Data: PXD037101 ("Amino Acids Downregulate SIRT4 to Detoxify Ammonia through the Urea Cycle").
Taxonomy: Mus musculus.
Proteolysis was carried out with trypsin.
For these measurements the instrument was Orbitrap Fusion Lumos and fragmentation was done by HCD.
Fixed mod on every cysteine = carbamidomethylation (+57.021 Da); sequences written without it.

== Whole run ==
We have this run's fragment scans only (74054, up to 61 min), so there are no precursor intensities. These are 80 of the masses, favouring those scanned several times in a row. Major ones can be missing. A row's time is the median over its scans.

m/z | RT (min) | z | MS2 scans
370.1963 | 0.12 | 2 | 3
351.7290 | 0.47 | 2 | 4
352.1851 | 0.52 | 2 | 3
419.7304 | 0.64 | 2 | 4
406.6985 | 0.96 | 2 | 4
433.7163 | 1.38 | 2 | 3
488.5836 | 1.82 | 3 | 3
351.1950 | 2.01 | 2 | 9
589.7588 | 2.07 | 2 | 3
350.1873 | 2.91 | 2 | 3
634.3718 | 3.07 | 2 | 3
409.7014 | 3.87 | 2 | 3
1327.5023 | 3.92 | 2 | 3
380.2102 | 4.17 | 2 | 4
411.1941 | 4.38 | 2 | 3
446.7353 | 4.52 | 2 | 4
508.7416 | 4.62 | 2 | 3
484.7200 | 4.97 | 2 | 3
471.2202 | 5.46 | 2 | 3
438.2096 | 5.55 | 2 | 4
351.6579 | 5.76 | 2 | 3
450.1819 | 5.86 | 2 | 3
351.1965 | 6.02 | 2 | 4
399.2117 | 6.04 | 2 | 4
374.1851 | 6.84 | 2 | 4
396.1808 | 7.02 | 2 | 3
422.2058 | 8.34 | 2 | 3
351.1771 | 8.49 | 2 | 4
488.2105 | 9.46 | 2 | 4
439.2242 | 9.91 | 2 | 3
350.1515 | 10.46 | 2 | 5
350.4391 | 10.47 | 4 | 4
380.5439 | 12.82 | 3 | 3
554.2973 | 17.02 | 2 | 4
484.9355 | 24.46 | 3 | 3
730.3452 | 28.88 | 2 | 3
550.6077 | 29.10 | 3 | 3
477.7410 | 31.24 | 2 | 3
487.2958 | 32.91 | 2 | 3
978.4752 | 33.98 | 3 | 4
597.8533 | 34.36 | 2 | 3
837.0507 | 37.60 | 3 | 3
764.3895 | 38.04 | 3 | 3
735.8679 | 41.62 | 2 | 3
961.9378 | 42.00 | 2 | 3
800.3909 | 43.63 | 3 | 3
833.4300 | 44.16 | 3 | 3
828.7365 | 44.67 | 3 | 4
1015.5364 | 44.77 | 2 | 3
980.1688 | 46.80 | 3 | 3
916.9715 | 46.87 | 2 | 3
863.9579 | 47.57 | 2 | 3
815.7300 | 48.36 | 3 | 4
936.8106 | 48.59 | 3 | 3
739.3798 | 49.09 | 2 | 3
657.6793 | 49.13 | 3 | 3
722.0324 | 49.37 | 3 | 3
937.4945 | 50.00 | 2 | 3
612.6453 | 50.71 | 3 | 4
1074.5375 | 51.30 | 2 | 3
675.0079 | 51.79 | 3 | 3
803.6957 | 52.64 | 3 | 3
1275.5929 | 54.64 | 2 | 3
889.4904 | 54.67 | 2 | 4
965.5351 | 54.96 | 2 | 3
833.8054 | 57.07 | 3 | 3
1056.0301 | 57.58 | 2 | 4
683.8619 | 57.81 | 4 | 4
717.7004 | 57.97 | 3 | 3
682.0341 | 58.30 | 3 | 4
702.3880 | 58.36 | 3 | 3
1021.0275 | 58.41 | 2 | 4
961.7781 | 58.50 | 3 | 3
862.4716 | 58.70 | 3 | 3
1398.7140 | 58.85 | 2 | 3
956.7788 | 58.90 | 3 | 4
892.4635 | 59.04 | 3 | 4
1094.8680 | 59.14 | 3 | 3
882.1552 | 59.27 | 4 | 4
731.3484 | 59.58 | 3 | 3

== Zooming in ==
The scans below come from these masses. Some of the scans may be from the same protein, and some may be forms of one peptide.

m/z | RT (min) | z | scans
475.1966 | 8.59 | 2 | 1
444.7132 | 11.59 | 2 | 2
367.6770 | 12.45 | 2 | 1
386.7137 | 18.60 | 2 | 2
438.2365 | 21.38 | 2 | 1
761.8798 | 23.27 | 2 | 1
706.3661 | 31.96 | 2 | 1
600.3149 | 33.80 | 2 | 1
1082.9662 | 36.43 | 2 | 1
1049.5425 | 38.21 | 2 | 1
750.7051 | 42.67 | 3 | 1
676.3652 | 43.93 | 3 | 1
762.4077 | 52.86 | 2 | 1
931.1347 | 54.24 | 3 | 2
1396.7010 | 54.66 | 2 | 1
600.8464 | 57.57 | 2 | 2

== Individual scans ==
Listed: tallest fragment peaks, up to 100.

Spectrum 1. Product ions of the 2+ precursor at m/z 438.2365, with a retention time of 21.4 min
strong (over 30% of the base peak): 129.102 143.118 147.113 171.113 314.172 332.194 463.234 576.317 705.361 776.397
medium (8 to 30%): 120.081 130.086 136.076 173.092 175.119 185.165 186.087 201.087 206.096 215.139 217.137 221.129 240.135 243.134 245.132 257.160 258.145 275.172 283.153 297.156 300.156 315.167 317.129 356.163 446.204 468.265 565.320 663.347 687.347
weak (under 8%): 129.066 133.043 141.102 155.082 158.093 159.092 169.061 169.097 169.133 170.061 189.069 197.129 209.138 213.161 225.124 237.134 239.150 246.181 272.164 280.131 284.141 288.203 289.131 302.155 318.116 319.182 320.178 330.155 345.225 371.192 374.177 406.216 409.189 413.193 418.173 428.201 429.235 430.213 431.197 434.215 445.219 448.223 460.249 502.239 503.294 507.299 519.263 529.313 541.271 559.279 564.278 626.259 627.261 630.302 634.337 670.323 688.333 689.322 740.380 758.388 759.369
Peptide call: VAELMGQK
Estimated confidence: secure
Alternative assignments: none close
Source protein: Dihydropyrimidine dehydrogenase [NADP(+)] (Dpyd, Q8CHR6)
Assignments: y1-H2O at 129.102, y1-NH3 at 130.086, a2 at 143.118, y1 at 147.113, int. GQ-CO at 158.093, b2 at 171.113, int. AE-CO at 173.092, int. GQ at 186.087, int. MG at 189.069, int. AE at 201.087, int. EL-CO at 215.139, int. LM-CO at 217.137, int. EL-H2O at 225.124, int. EL at 243.134, int. LM at 245.132, y2-H2O at 257.160, y2-NH3 at 258.145, a3 at 272.164, y2 at 275.172, b3 at 300.156, int. LMG at 302.155, int. AEL at 314.172, y3-NH3 at 315.167, int. MGQ at 317.129, y3 at 332.194, int. ELM-H2O at 356.163, int. ELM at 374.177, parent-H2O²⁺ at 429.235, int. LMGQ at 430.213, int. ELMG at 431.197, y4-NH3 at 446.204, y4 at 463.234, y5 at 576.317, y6-H2O at 687.347, y6-NH3 at 688.333, y6 at 705.361, y7-H2O at 758.388, y7-NH3 at 759.369, y7 at 776.397

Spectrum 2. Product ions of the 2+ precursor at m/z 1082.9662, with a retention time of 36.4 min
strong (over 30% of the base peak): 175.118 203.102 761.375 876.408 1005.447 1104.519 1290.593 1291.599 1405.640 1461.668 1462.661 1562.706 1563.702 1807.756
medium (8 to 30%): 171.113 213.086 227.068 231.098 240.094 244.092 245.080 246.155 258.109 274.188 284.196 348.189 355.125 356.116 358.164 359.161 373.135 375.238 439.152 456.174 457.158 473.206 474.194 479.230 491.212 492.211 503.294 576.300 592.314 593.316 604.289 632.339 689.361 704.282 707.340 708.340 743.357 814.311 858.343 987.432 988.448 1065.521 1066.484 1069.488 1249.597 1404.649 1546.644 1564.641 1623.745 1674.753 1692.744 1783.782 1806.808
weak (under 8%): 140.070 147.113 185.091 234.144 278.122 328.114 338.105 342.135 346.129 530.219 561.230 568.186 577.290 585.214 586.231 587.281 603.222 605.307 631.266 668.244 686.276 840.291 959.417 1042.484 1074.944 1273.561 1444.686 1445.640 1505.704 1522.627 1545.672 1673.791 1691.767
Peptide call: TEQDETGNWVEDEEQTVR
Estimated confidence: secure
Alternative assignments: none close
Source protein: Dihydropyrimidine dehydrogenase [NADP(+)] (Dpyd, Q8CHR6)
Assignments: y1 at 175.118, a2 at 203.102, b2-H2O at 213.086, b2 at 231.098, int. QD at 244.092, int. EQ at 258.109, y2 at 274.188, b3-NH3 at 342.135, int. EQD-H2O at 355.125, b3 at 359.161, int. EQD at 373.135, y3 at 375.238, b4-H2O at 456.174, b4-NH3 at 457.158, y4 at 503.294, b5-H2O at 585.214, b5 at 603.222, y5 at 632.339, b6-H2O at 686.276, b6 at 704.282, y6-H2O at 743.357, y6 at 761.375, y7 at 876.408, y16-NH3²⁺ at 959.417, y8-H2O at 987.432, y8 at 1005.447, y9 at 1104.519, y10-NH3 at 1273.561, y10 at 1290.593, y10 M+1 at 1291.599, y11 at 1404.649, y12 at 1461.668, y13-NH3 at 1545.672, y13 at 1562.706, y14-NH3 at 1674.753, y14 at 1691.767, y15 at 1806.808

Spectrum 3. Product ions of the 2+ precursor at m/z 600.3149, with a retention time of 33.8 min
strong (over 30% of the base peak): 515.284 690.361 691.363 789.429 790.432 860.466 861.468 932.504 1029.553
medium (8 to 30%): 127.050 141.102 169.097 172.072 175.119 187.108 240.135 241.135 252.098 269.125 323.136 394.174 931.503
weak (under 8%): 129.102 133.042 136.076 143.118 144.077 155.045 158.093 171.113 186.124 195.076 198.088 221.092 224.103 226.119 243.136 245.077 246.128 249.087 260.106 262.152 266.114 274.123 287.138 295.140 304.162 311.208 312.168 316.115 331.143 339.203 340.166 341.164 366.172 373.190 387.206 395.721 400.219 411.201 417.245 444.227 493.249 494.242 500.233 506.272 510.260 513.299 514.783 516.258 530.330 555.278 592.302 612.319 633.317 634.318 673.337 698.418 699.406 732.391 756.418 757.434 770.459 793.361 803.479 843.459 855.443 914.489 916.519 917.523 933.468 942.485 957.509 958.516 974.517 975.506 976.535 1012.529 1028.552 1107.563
Peptide call: GNPAAVCLLER
Estimated confidence: secure
Alternative assignments: none close
Source protein: Phenazine biosynthesis-like domain-containing protein 2 (Pbld2, Q9CXN7) (or a close relative)
Assignments: immonium C(cam) at 133.042, a2 at 144.077, b2-NH3 at 155.045, y1-NH3 at 158.093, b2 at 172.072, y1 at 175.119, int. PAA at 240.135, b3-NH3 at 252.098, b3 at 269.125, y2-NH3 at 287.138, y2 at 304.162, b4-NH3 at 323.136, int. AVC at 331.143, int. PAAV at 339.203, int. VCL at 373.190, int. CLL at 387.206, b5-NH3 at 394.174, y3-NH3 at 400.219, b5 at 411.201, y3 at 417.245, int. AVCL at 444.227, y9-NH3²⁺ at 506.272, y4-NH3 at 513.299, y9²⁺ at 514.783, y4 at 530.330, int. PAAVCL at 612.319, y5-NH3 at 673.337, y5 at 690.361, y6 at 789.429, y7 at 860.466, y8 at 931.503, y9 at 1028.552

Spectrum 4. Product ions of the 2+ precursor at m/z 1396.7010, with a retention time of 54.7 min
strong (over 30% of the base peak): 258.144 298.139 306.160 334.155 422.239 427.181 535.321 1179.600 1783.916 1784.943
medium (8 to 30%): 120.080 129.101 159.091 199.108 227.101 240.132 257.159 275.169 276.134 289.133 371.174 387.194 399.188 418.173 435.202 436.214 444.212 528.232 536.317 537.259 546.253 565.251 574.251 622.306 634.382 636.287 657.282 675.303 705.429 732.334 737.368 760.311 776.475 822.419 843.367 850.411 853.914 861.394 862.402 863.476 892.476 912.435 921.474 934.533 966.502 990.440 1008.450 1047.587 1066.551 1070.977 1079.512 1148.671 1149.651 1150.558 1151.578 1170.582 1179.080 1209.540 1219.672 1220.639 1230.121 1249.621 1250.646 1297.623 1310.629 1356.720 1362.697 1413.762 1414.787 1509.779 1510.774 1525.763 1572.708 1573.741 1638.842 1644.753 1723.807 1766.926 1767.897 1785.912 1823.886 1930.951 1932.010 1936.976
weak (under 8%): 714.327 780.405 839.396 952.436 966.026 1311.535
Peptide call: WFTPEAEFPLCGHATLASAAVLFQK selected as M+1
Estimated confidence: secure
Alternative assignments: none close
Source protein: Phenazine biosynthesis-like domain-containing protein 2 (Pbld2, Q9CXN7)
Assignments: immonium F at 120.080, y1-H2O at 129.101, immonium W at 159.091, y2-H2O at 257.159, y2-NH3 at 258.144, y2 at 275.169, int. PEA at 298.139, a2 at 306.160, b2 at 334.155, int. PLC at 371.174, int. TPEA at 399.188, y3 at 422.239, int. PEAE at 427.181, b3 at 435.202, y4 at 535.321, int. PLCGH at 565.251, int. PEAEF at 574.251, y5 at 634.382, y6 at 705.429, b6-H2O at 714.327, b6 at 732.334, y7 at 776.475, b7-H2O at 843.367, b7 at 861.394, b7 M+1 at 862.402, y17²⁺ at 892.476, y9 at 934.533, y18²⁺ at 966.026, b8-H2O at 990.440, b8 at 1008.450, b20²⁺ at 1079.512, y11 at 1148.671, y22-NH3²⁺ at 1170.582, y22²⁺ at 1179.080, y23-H2O²⁺ at 1220.639, y14 at 1413.762, b13 at 1572.708, y17-NH3 at 1766.926

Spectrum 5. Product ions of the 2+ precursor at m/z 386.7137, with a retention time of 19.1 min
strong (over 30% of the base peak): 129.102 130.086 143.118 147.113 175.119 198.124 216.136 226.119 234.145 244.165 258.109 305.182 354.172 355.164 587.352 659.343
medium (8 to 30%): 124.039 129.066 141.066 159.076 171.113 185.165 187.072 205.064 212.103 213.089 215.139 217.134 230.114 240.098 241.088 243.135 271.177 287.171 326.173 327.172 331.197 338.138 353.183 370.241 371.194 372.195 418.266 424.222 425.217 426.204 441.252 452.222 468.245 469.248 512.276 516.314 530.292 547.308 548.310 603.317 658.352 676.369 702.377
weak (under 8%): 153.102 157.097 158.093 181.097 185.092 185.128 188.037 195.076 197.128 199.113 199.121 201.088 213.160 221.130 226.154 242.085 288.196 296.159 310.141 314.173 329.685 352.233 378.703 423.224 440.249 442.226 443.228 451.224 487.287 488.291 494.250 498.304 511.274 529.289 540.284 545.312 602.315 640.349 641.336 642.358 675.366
Peptide call: QEPIASK
Estimated confidence: probable
Alternative assignments: none close
Source protein: Denticleless protein homolog (Dtl, Q3TLR7)
Assignments: y1-H2O at 129.102, y1-NH3 at 130.086, y1 at 147.113, y2-H2O at 216.136, a2 at 230.114, y2 at 234.145, b2-H2O at 240.098, b2 at 258.109, y3-H2O at 287.171, y3 at 305.182, y6-NH3²⁺ at 314.173, b3-NH3 at 338.138, b3 at 355.164, y4 at 418.266, a4 at 440.249, b4-NH3 at 451.224, b4 at 468.245

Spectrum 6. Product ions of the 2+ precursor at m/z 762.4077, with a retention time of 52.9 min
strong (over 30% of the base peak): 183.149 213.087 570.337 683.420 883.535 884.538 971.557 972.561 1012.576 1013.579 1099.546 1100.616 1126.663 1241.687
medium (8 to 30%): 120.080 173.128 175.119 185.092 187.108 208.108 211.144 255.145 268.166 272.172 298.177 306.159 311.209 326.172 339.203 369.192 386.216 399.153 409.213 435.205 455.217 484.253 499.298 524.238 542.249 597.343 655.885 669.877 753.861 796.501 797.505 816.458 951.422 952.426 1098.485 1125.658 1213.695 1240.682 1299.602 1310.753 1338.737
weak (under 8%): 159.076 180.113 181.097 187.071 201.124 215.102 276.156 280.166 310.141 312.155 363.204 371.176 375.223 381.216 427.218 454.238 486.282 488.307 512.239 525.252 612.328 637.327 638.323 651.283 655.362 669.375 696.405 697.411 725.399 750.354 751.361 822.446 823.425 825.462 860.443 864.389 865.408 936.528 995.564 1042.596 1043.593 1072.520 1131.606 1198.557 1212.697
Peptide call: DAPDIESILALNPR
Estimated confidence: secure
Alternative assignments: none close
Source protein: Dihydropyrimidine dehydrogenase [NADP(+)] (Dpyd, Q8CHR6)
Assignments: a2 at 159.076, y1 at 175.119, b2 at 187.071, y2-NH3 at 255.145, y2 at 272.172, int. PDI at 326.172, y3-NH3 at 369.192, y3 at 386.216, b4 at 399.153, int. PDIE at 455.217, y4 at 499.298, b5 at 512.239, int. PDIES at 542.249, y5 at 570.337, y11-NH3²⁺ at 612.328, y12²⁺ at 669.375, y6 at 683.420, y7 at 796.501, y8 at 883.535, y9 at 1012.576, y10 at 1125.658, y11 at 1240.682
Probable co-eluting peptide: DVPLGAPLCIIVEK (2+), giving b2 at 215.102, y2 at 276.156, b3 at 312.155, y3 at 375.223, y4 at 488.307, y8 at 971.557, y9 at 1042.596, y11 at 1212.697

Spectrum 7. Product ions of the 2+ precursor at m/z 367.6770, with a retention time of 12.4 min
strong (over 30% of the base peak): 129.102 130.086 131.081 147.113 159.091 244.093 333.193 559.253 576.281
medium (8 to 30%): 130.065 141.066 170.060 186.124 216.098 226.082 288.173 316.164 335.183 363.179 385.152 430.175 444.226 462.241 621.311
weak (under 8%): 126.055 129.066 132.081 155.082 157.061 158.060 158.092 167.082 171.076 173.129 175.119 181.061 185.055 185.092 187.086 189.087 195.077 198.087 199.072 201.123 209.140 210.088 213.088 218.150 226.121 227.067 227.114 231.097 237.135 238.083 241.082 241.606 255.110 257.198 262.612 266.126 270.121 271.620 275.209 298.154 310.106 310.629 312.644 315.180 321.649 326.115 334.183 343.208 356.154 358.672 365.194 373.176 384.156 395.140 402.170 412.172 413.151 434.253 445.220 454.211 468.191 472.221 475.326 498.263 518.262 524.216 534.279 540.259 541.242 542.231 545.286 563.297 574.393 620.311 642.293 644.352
Peptide call: unassigned

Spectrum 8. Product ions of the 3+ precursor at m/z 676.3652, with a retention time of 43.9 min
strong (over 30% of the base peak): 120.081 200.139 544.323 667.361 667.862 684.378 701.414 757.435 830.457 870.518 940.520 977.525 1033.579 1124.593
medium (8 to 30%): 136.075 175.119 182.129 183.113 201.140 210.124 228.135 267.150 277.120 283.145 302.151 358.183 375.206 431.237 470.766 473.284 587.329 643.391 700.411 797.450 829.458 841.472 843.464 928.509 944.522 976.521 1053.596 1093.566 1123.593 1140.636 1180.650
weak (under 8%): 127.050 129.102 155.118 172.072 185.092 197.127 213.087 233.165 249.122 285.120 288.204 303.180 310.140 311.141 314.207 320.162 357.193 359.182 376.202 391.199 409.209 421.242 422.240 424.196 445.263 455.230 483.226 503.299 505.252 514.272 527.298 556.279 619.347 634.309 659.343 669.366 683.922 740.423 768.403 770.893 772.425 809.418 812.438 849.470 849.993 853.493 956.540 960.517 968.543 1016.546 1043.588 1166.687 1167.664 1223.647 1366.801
Peptide call: GNGTSMISLIIPPKDQISR
Estimated confidence: uncertain
Alternative assignments: none close
Assignments: b2 at 172.072, y1 at 175.119, y7²⁺ at 422.240, y8²⁺ at 470.766, y4 at 503.299, y9²⁺ at 527.298, y17³⁺ at 619.347, y14-NH3²⁺ at 797.450, y7 at 843.464, y15²⁺ at 849.470, y17²⁺ at 928.509, y8 at 940.520, y18-H2O²⁺ at 976.521, y9 at 1053.596, y10 at 1166.687, y12 at 1366.801

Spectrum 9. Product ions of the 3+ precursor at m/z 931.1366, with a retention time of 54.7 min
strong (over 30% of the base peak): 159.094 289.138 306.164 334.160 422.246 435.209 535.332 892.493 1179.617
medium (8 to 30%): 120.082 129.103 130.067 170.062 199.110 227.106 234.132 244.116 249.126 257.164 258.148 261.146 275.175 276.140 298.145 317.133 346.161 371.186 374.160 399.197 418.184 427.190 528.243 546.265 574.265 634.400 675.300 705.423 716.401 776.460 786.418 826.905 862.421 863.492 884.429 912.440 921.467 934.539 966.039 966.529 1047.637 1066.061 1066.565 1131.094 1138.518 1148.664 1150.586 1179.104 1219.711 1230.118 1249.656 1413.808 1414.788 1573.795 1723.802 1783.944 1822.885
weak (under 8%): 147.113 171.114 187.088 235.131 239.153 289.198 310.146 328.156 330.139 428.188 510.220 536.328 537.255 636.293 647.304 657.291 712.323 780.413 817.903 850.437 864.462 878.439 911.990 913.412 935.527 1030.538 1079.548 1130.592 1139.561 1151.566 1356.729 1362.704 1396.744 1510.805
Peptide call: WFTPEAEFPLCGHATLASAAVLFQK
Estimated confidence: secure
Alternative assignments: none close
Source protein: Phenazine biosynthesis-like domain-containing protein 2 (Pbld2, Q9CXN7)
Assignments: immonium F at 120.082, y1-H2O at 129.103, y1 at 147.113, immonium W at 159.094, int. AV at 171.114, int. TP at 199.110, int. PE at 227.106, int. FT at 249.126, y2-H2O at 257.164, y2-NH3 at 258.148, y2 at 275.175, a2 at 306.164, b2 at 334.160, y3 at 422.246, b3 at 435.209, y4 at 535.332, y5 at 634.400, int. PLCGHA at 636.293, y6 at 705.423, y7 at 776.460, y8 at 863.492, y17²⁺ at 892.493, y9 at 934.539, y18²⁺ at 966.039, y19²⁺ at 1030.538, y10 at 1047.637, y20²⁺ at 1066.061, y20²⁺ M+1 at 1066.565, y21²⁺ at 1130.592, y21²⁺ M+1 at 1131.094, y11 at 1148.664, y22²⁺ at 1179.104, y12 at 1219.711, y14-NH3 at 1396.744, y14 at 1413.808, y15 at 1573.795, y17 at 1783.944

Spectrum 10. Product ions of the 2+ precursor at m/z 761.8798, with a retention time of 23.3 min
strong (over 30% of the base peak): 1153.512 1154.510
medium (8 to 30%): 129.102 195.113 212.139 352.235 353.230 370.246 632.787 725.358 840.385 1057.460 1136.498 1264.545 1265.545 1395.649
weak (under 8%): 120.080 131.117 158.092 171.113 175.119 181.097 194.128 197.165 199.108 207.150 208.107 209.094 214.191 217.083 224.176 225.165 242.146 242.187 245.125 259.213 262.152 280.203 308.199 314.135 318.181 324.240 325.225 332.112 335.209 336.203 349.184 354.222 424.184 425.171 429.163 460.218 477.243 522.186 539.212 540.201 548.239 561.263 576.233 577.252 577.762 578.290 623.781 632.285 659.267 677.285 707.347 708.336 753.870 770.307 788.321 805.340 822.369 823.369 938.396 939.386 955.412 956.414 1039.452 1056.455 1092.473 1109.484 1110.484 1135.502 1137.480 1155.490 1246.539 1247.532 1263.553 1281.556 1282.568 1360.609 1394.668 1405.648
Peptide call: KLQPTDDFTQSSR
Estimated confidence: secure
Alternative assignments: none close
Source protein: Phenazine biosynthesis-like domain-containing protein 2 (Pbld2, Q9CXN7)
Assignments: immonium F at 120.080, y1-NH3 at 158.092, int. PT-CO at 171.113, y1 at 175.119, int. PT-H2O at 181.097, int. PT at 199.108, a2 at 214.191, int. TD at 217.083, b2-H2O at 224.176, b2 at 242.187, y2-NH3 at 245.125, y2 at 262.152, int. PTD at 314.135, int. TDD at 332.112, y3 at 349.184, b3-H2O at 352.235, b3 at 370.246, int. PTDD at 429.163, y4-NH3 at 460.218, y4 at 477.243, y5-NH3 at 561.263, int. PTDDF at 576.233, y5 at 578.290, y11-H2O²⁺ at 632.285, y6-H2O at 707.347, y6-NH3 at 708.336, y6 at 725.358, y7-H2O at 822.369, y7 at 840.385, y8-NH3 at 938.396, y8 at 955.412, y9 at 1056.455, y10-H2O at 1135.502, y10-NH3 at 1136.498, y10 at 1153.512, y11-H2O at 1263.553, y11-NH3 at 1264.545, y12 at 1394.668

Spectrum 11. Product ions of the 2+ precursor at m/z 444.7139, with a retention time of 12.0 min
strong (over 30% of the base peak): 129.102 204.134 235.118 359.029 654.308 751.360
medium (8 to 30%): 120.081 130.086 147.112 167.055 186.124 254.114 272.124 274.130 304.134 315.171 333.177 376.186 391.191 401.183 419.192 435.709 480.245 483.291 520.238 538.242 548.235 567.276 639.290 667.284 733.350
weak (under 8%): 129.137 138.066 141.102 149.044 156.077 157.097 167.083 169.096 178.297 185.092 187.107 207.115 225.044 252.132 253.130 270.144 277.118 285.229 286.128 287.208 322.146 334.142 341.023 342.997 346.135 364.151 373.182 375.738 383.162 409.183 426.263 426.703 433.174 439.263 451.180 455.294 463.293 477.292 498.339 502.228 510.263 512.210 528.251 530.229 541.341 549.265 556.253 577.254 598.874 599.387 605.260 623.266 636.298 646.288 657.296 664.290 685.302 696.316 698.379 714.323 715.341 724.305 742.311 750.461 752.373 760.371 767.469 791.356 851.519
Peptide call: HPSSFEGK
Estimated confidence: secure
Alternative assignments: none close
Source protein: Lathosterol oxidase (Sc5d, O88822)
Assignments: immonium F at 120.081, y1-H2O at 129.102, y1-NH3 at 130.086, y1 at 147.112, int. PS-CO at 157.097, int. PS-H2O at 167.083, int. PS at 185.092, y2-H2O at 186.124, y2-NH3 at 187.107, y2 at 204.134, b2 at 235.118, int. PSS-H2O at 254.114, int. PSS at 272.124, int. FE at 277.118, y3-H2O at 315.171, b3 at 322.146, y3 at 333.177, b6-H2O²⁺ at 334.142, int. SFE at 364.151, y7²⁺ at 376.186, b4 at 409.183, int. PSSF at 419.192, parent-H2O²⁺ at 435.709, int. SSFE at 451.180, y4 at 480.245, b5-H2O at 538.242, int. PSSFE at 548.235, y5-H2O at 549.265, b5 at 556.253, y5 at 567.276, y6-H2O at 636.298, y6 at 654.308, b6-H2O at 667.284, a7 at 714.323, b7-H2O at 724.305, y7-H2O at 733.350, b7 at 742.311, y7 at 751.360

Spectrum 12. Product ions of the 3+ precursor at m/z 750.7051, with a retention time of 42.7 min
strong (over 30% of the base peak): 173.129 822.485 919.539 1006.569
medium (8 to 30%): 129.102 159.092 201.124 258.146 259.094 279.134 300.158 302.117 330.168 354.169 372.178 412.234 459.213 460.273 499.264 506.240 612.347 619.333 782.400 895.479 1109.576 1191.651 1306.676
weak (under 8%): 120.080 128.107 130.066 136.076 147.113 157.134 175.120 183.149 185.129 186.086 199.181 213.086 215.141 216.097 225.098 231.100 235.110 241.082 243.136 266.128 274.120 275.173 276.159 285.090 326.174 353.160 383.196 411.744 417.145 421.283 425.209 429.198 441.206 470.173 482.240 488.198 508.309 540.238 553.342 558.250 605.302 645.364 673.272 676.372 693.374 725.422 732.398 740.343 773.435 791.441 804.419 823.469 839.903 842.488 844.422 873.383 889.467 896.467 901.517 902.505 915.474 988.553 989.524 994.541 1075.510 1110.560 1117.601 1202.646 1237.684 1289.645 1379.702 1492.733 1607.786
Peptide call: SIEELADWDGQSPPIISHQK
Estimated confidence: secure
Alternative assignments: none close
Source protein: Dihydropyrimidine dehydrogenase [NADP(+)] (Dpyd, Q8CHR6)
Assignments: y1-H2O at 129.102, y1 at 147.113, int. LA-CO at 157.134, immonium W at 159.092, a2 at 173.129, int. LA at 185.129, int. GQ at 186.086, b2 at 201.124, int. IE-CO at 215.141, int. QS at 216.097, int. SH at 225.098, int. EE-CO at 231.100, int. EE-H2O at 241.082, int. IE at 243.136, y2-NH3 at 258.146, int. EE at 259.094, int. HQ at 266.128, y2 at 275.173, int. LAD at 300.158, b3 at 330.168, int. SHQ at 353.160, int. IEE-H2O at 354.169, int. IEE at 372.178, y7²⁺ at 411.744, y3 at 412.234, int. DWD at 417.145, int. PPII at 421.283, int. ELAD at 429.198, b4-H2O at 441.206, b4 at 459.213, y8²⁺ at 460.273, y4-NH3 at 482.240, y4 at 499.264, y5 at 612.347, b7-H2O at 740.343, y7 at 822.485, y15²⁺ at 839.903, y16²⁺ at 896.467, y8-H2O at 901.517, y8-NH3 at 902.505, y8 at 919.539, y9-H2O at 988.553, y9 at 1006.569, y10-NH3 at 1117.601, y11 at 1191.651, y12-NH3 at 1289.645, y12 at 1306.676, y14 at 1607.786

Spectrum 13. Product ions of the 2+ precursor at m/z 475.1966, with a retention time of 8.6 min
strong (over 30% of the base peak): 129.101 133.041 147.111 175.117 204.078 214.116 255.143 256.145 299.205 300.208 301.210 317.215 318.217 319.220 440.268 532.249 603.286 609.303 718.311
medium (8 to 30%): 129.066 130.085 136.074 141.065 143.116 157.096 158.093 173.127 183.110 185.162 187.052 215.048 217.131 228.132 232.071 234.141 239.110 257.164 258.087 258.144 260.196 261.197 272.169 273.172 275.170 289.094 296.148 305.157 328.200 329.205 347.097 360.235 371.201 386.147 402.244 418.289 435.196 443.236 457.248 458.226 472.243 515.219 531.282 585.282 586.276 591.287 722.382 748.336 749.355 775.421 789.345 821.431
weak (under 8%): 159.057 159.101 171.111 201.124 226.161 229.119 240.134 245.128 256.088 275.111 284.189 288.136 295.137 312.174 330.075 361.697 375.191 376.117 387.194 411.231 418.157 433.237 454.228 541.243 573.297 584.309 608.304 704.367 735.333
Peptide call: CADAPCQK
Estimated confidence: secure
Alternative assignments: none close
Source protein: Dihydropyrimidine dehydrogenase [NADP(+)] (Dpyd, Q8CHR6)
Assignments: y1-H2O at 129.101, y1-NH3 at 130.085, a1 at 133.041, y1 at 147.111, a2 at 204.078, b2 at 232.071, y2-NH3 at 258.144, y2 at 275.170, b3 at 347.097, int. PCQ at 386.147, y3 at 435.196, y4-NH3 at 515.219, y4 at 532.249, y5 at 603.286, y6 at 718.311, y7 at 789.345

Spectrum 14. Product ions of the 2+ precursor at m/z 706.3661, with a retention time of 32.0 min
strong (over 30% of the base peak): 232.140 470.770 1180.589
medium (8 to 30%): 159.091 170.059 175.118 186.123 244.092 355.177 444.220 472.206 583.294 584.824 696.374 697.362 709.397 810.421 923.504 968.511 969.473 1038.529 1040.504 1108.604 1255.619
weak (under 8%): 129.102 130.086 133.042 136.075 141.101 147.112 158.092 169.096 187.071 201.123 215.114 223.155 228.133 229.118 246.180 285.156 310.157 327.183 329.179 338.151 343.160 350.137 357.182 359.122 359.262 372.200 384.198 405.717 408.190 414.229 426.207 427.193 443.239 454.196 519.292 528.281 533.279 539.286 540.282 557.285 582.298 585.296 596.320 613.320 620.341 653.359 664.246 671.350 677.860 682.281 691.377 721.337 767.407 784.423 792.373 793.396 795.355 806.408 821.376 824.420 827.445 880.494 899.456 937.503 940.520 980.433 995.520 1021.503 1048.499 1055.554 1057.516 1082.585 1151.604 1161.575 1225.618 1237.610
Peptide call: GGELDINLRPDGR
Estimated confidence: secure
Alternative assignments: none close
Source protein: Phenazine biosynthesis-like domain-containing protein 2 (Pbld2, Q9CXN7)
Assignments: y1-NH3 at 158.092, y1 at 175.118, int. GE at 187.071, int. LD-CO at 201.123, y2-NH3 at 215.114, int. IN at 228.133, int. LD at 229.118, y2 at 232.140, b3 at 244.092, a4 at 329.179, int. DIN at 343.160, b4 at 357.182, y7-NH3²⁺ at 405.717, y7²⁺ at 414.229, y4-H2O at 426.207, y4-NH3 at 427.193, y4 at 444.220, b5-H2O at 454.196, y8²⁺ at 470.770, b5 at 472.206, y9²⁺ at 528.281, b10²⁺ at 533.279, b11-NH3²⁺ at 582.298, y5-NH3 at 583.294, y10²⁺ at 584.824, b6 at 585.296, y12²⁺ at 677.860, y6-NH3 at 696.374, parent-H2O²⁺ at 697.362, y7-NH3 at 810.421, y7 at 827.445, y8-NH3 at 923.504, y8 at 940.520, b9 at 968.511, y9-NH3 at 1038.529, y9 at 1055.554, y10-NH3 at 1151.604, b11 at 1180.589, b12 at 1237.610

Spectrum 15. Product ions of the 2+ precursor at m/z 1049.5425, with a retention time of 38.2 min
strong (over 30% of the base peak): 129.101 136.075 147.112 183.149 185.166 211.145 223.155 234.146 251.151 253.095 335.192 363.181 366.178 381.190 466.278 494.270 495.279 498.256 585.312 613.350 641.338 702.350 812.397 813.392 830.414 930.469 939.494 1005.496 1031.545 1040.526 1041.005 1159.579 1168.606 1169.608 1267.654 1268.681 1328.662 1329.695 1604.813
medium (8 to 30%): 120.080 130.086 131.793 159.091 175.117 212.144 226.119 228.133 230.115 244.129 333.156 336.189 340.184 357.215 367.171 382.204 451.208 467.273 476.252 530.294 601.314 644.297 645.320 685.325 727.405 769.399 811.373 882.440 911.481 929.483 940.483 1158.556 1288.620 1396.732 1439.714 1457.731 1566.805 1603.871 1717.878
Peptide call: KDHIFQGLTQ(deam)VQGFYTSK
Estimated confidence: favoured
Alternative assignments: KDHIFQGLTQVQGFYTSK selected as M+1 (outside chance); KDHIFQ(deam)GLTQVQGFYTSK (outside chance)
Source protein: Dihydropyrimidine dehydrogenase [NADP(+)] (Dpyd, Q8CHR6)
Assignments, assuming the first: immonium F at 120.080, y1-H2O at 129.101, y1-NH3 at 130.086, immonium Y at 136.075, y1 at 147.112, int. HI-CO at 223.155, b2-H2O at 226.119, int. VQ at 228.133, y2 at 234.146, b2 at 244.129, int. HI at 251.151, int. DH at 253.095, int. FQG at 333.156, y3 at 335.192, b3-H2O at 363.181, int. DHI at 366.178, b3 at 381.190, a4 at 466.278, b4 at 494.270, y4 at 498.256, b10²⁺ at 585.312, a5 at 613.350, b5 at 641.338, y5 at 645.320, y6-NH3 at 685.325, y6 at 702.350, b6 at 769.399, y7-H2O at 812.397, y7-NH3 at 813.392, y7 at 830.414, b15²⁺ at 882.440, y8 at 929.483, b8 at 939.494, parent-H2O²⁺ at 1040.526, parent-NH3²⁺ at 1041.005, y10 at 1159.579, b10 at 1169.608, b11 at 1268.681, y12 at 1329.695, b12 at 1396.732, y13-H2O at 1439.714, y13 at 1457.731, y14 at 1604.813, y15 at 1717.878

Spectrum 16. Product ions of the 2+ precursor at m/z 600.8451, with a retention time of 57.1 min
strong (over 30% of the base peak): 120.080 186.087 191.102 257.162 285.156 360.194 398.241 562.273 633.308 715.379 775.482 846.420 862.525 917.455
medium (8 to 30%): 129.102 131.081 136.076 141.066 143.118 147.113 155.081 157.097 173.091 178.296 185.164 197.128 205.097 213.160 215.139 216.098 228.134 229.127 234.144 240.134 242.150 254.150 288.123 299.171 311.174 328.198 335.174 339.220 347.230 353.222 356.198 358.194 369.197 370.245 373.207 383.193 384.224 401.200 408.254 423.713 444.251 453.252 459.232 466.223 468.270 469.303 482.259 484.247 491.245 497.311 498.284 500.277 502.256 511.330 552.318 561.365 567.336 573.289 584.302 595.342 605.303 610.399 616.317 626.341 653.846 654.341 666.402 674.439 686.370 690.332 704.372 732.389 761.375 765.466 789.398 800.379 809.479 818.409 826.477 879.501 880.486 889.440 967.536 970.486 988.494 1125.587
Peptide call: GGAVIVLEGTLTA
Estimated confidence: secure
Alternative assignments: none close
Source protein: Phenazine biosynthesis-like domain-containing protein 2 (Pbld2, Q9CXN7) (or a close relative)
Assignments: y2-H2O at 173.091, b3 at 186.087, y2 at 191.102, a4 at 257.162, b4 at 285.156, a5 at 370.245, b5 at 398.241, y5-H2O at 444.251, b6 at 497.311, y6-H2O at 573.289, b7 at 610.399, y7-H2O at 686.370, y7 at 704.372, b10-H2O at 879.501

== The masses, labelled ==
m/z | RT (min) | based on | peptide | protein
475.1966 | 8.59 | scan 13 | CADAPCQK | Dpyd
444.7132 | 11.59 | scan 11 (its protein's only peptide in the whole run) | HPSSFEGK | Sc5d (rests on one peptide)
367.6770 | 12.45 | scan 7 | unknown | -
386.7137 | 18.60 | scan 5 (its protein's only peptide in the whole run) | QEPIASK | Dtl (rests on one peptide)
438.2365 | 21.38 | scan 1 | VAELMGQK | Dpyd
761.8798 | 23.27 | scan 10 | KLQPTDDFTQSSR | Pbld2
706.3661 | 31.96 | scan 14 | GGELDINLRPDGR | Pbld2
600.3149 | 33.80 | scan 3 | GNPAAVCLLER | Pbld2 (or a close relative)
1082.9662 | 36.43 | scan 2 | TEQDETGNWVEDEEQTVR | Dpyd
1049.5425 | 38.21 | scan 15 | KDHIFQGLTQ(deam)VQGFYTSK (uncertain) | Dpyd
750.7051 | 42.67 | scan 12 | SIEELADWDGQSPPIISHQK | Dpyd
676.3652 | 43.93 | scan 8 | GNGTSMISLIIPPKDQISR (only a guess) | -
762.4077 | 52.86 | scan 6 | DAPDIESILALNPR | Dpyd
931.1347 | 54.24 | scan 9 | WFTPEAEFPLCGHATLASAAVLFQK | Pbld2
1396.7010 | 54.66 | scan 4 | WFTPEAEFPLCGHATLASAAVLFQK selected as M+1 | Pbld2
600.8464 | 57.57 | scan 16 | GGAVIVLEGTLTA | Pbld2 (or a close relative)

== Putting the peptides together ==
- Scans 1, 2, 6, 12, 13 and 15: 6 peptides of Dihydropyrimidine dehydrogenase [NADP(+)] (Dpyd, Q8CHR6). These scans cover residues 8-21, 82-89, 290-307, 411-428, 842-861 and 868-875 of its 1025 residues.
- Scans 3, 4, 9, 10, 14 and 16: 5 peptides of Phenazine biosynthesis-like domain-containing protein 2 (Pbld2, Q9CXN7). These scans cover residues 18-28, 52-64, 69-93, 259-271 and 276-288 of its 288 residues. 2 of the peptides could also come from a close relative.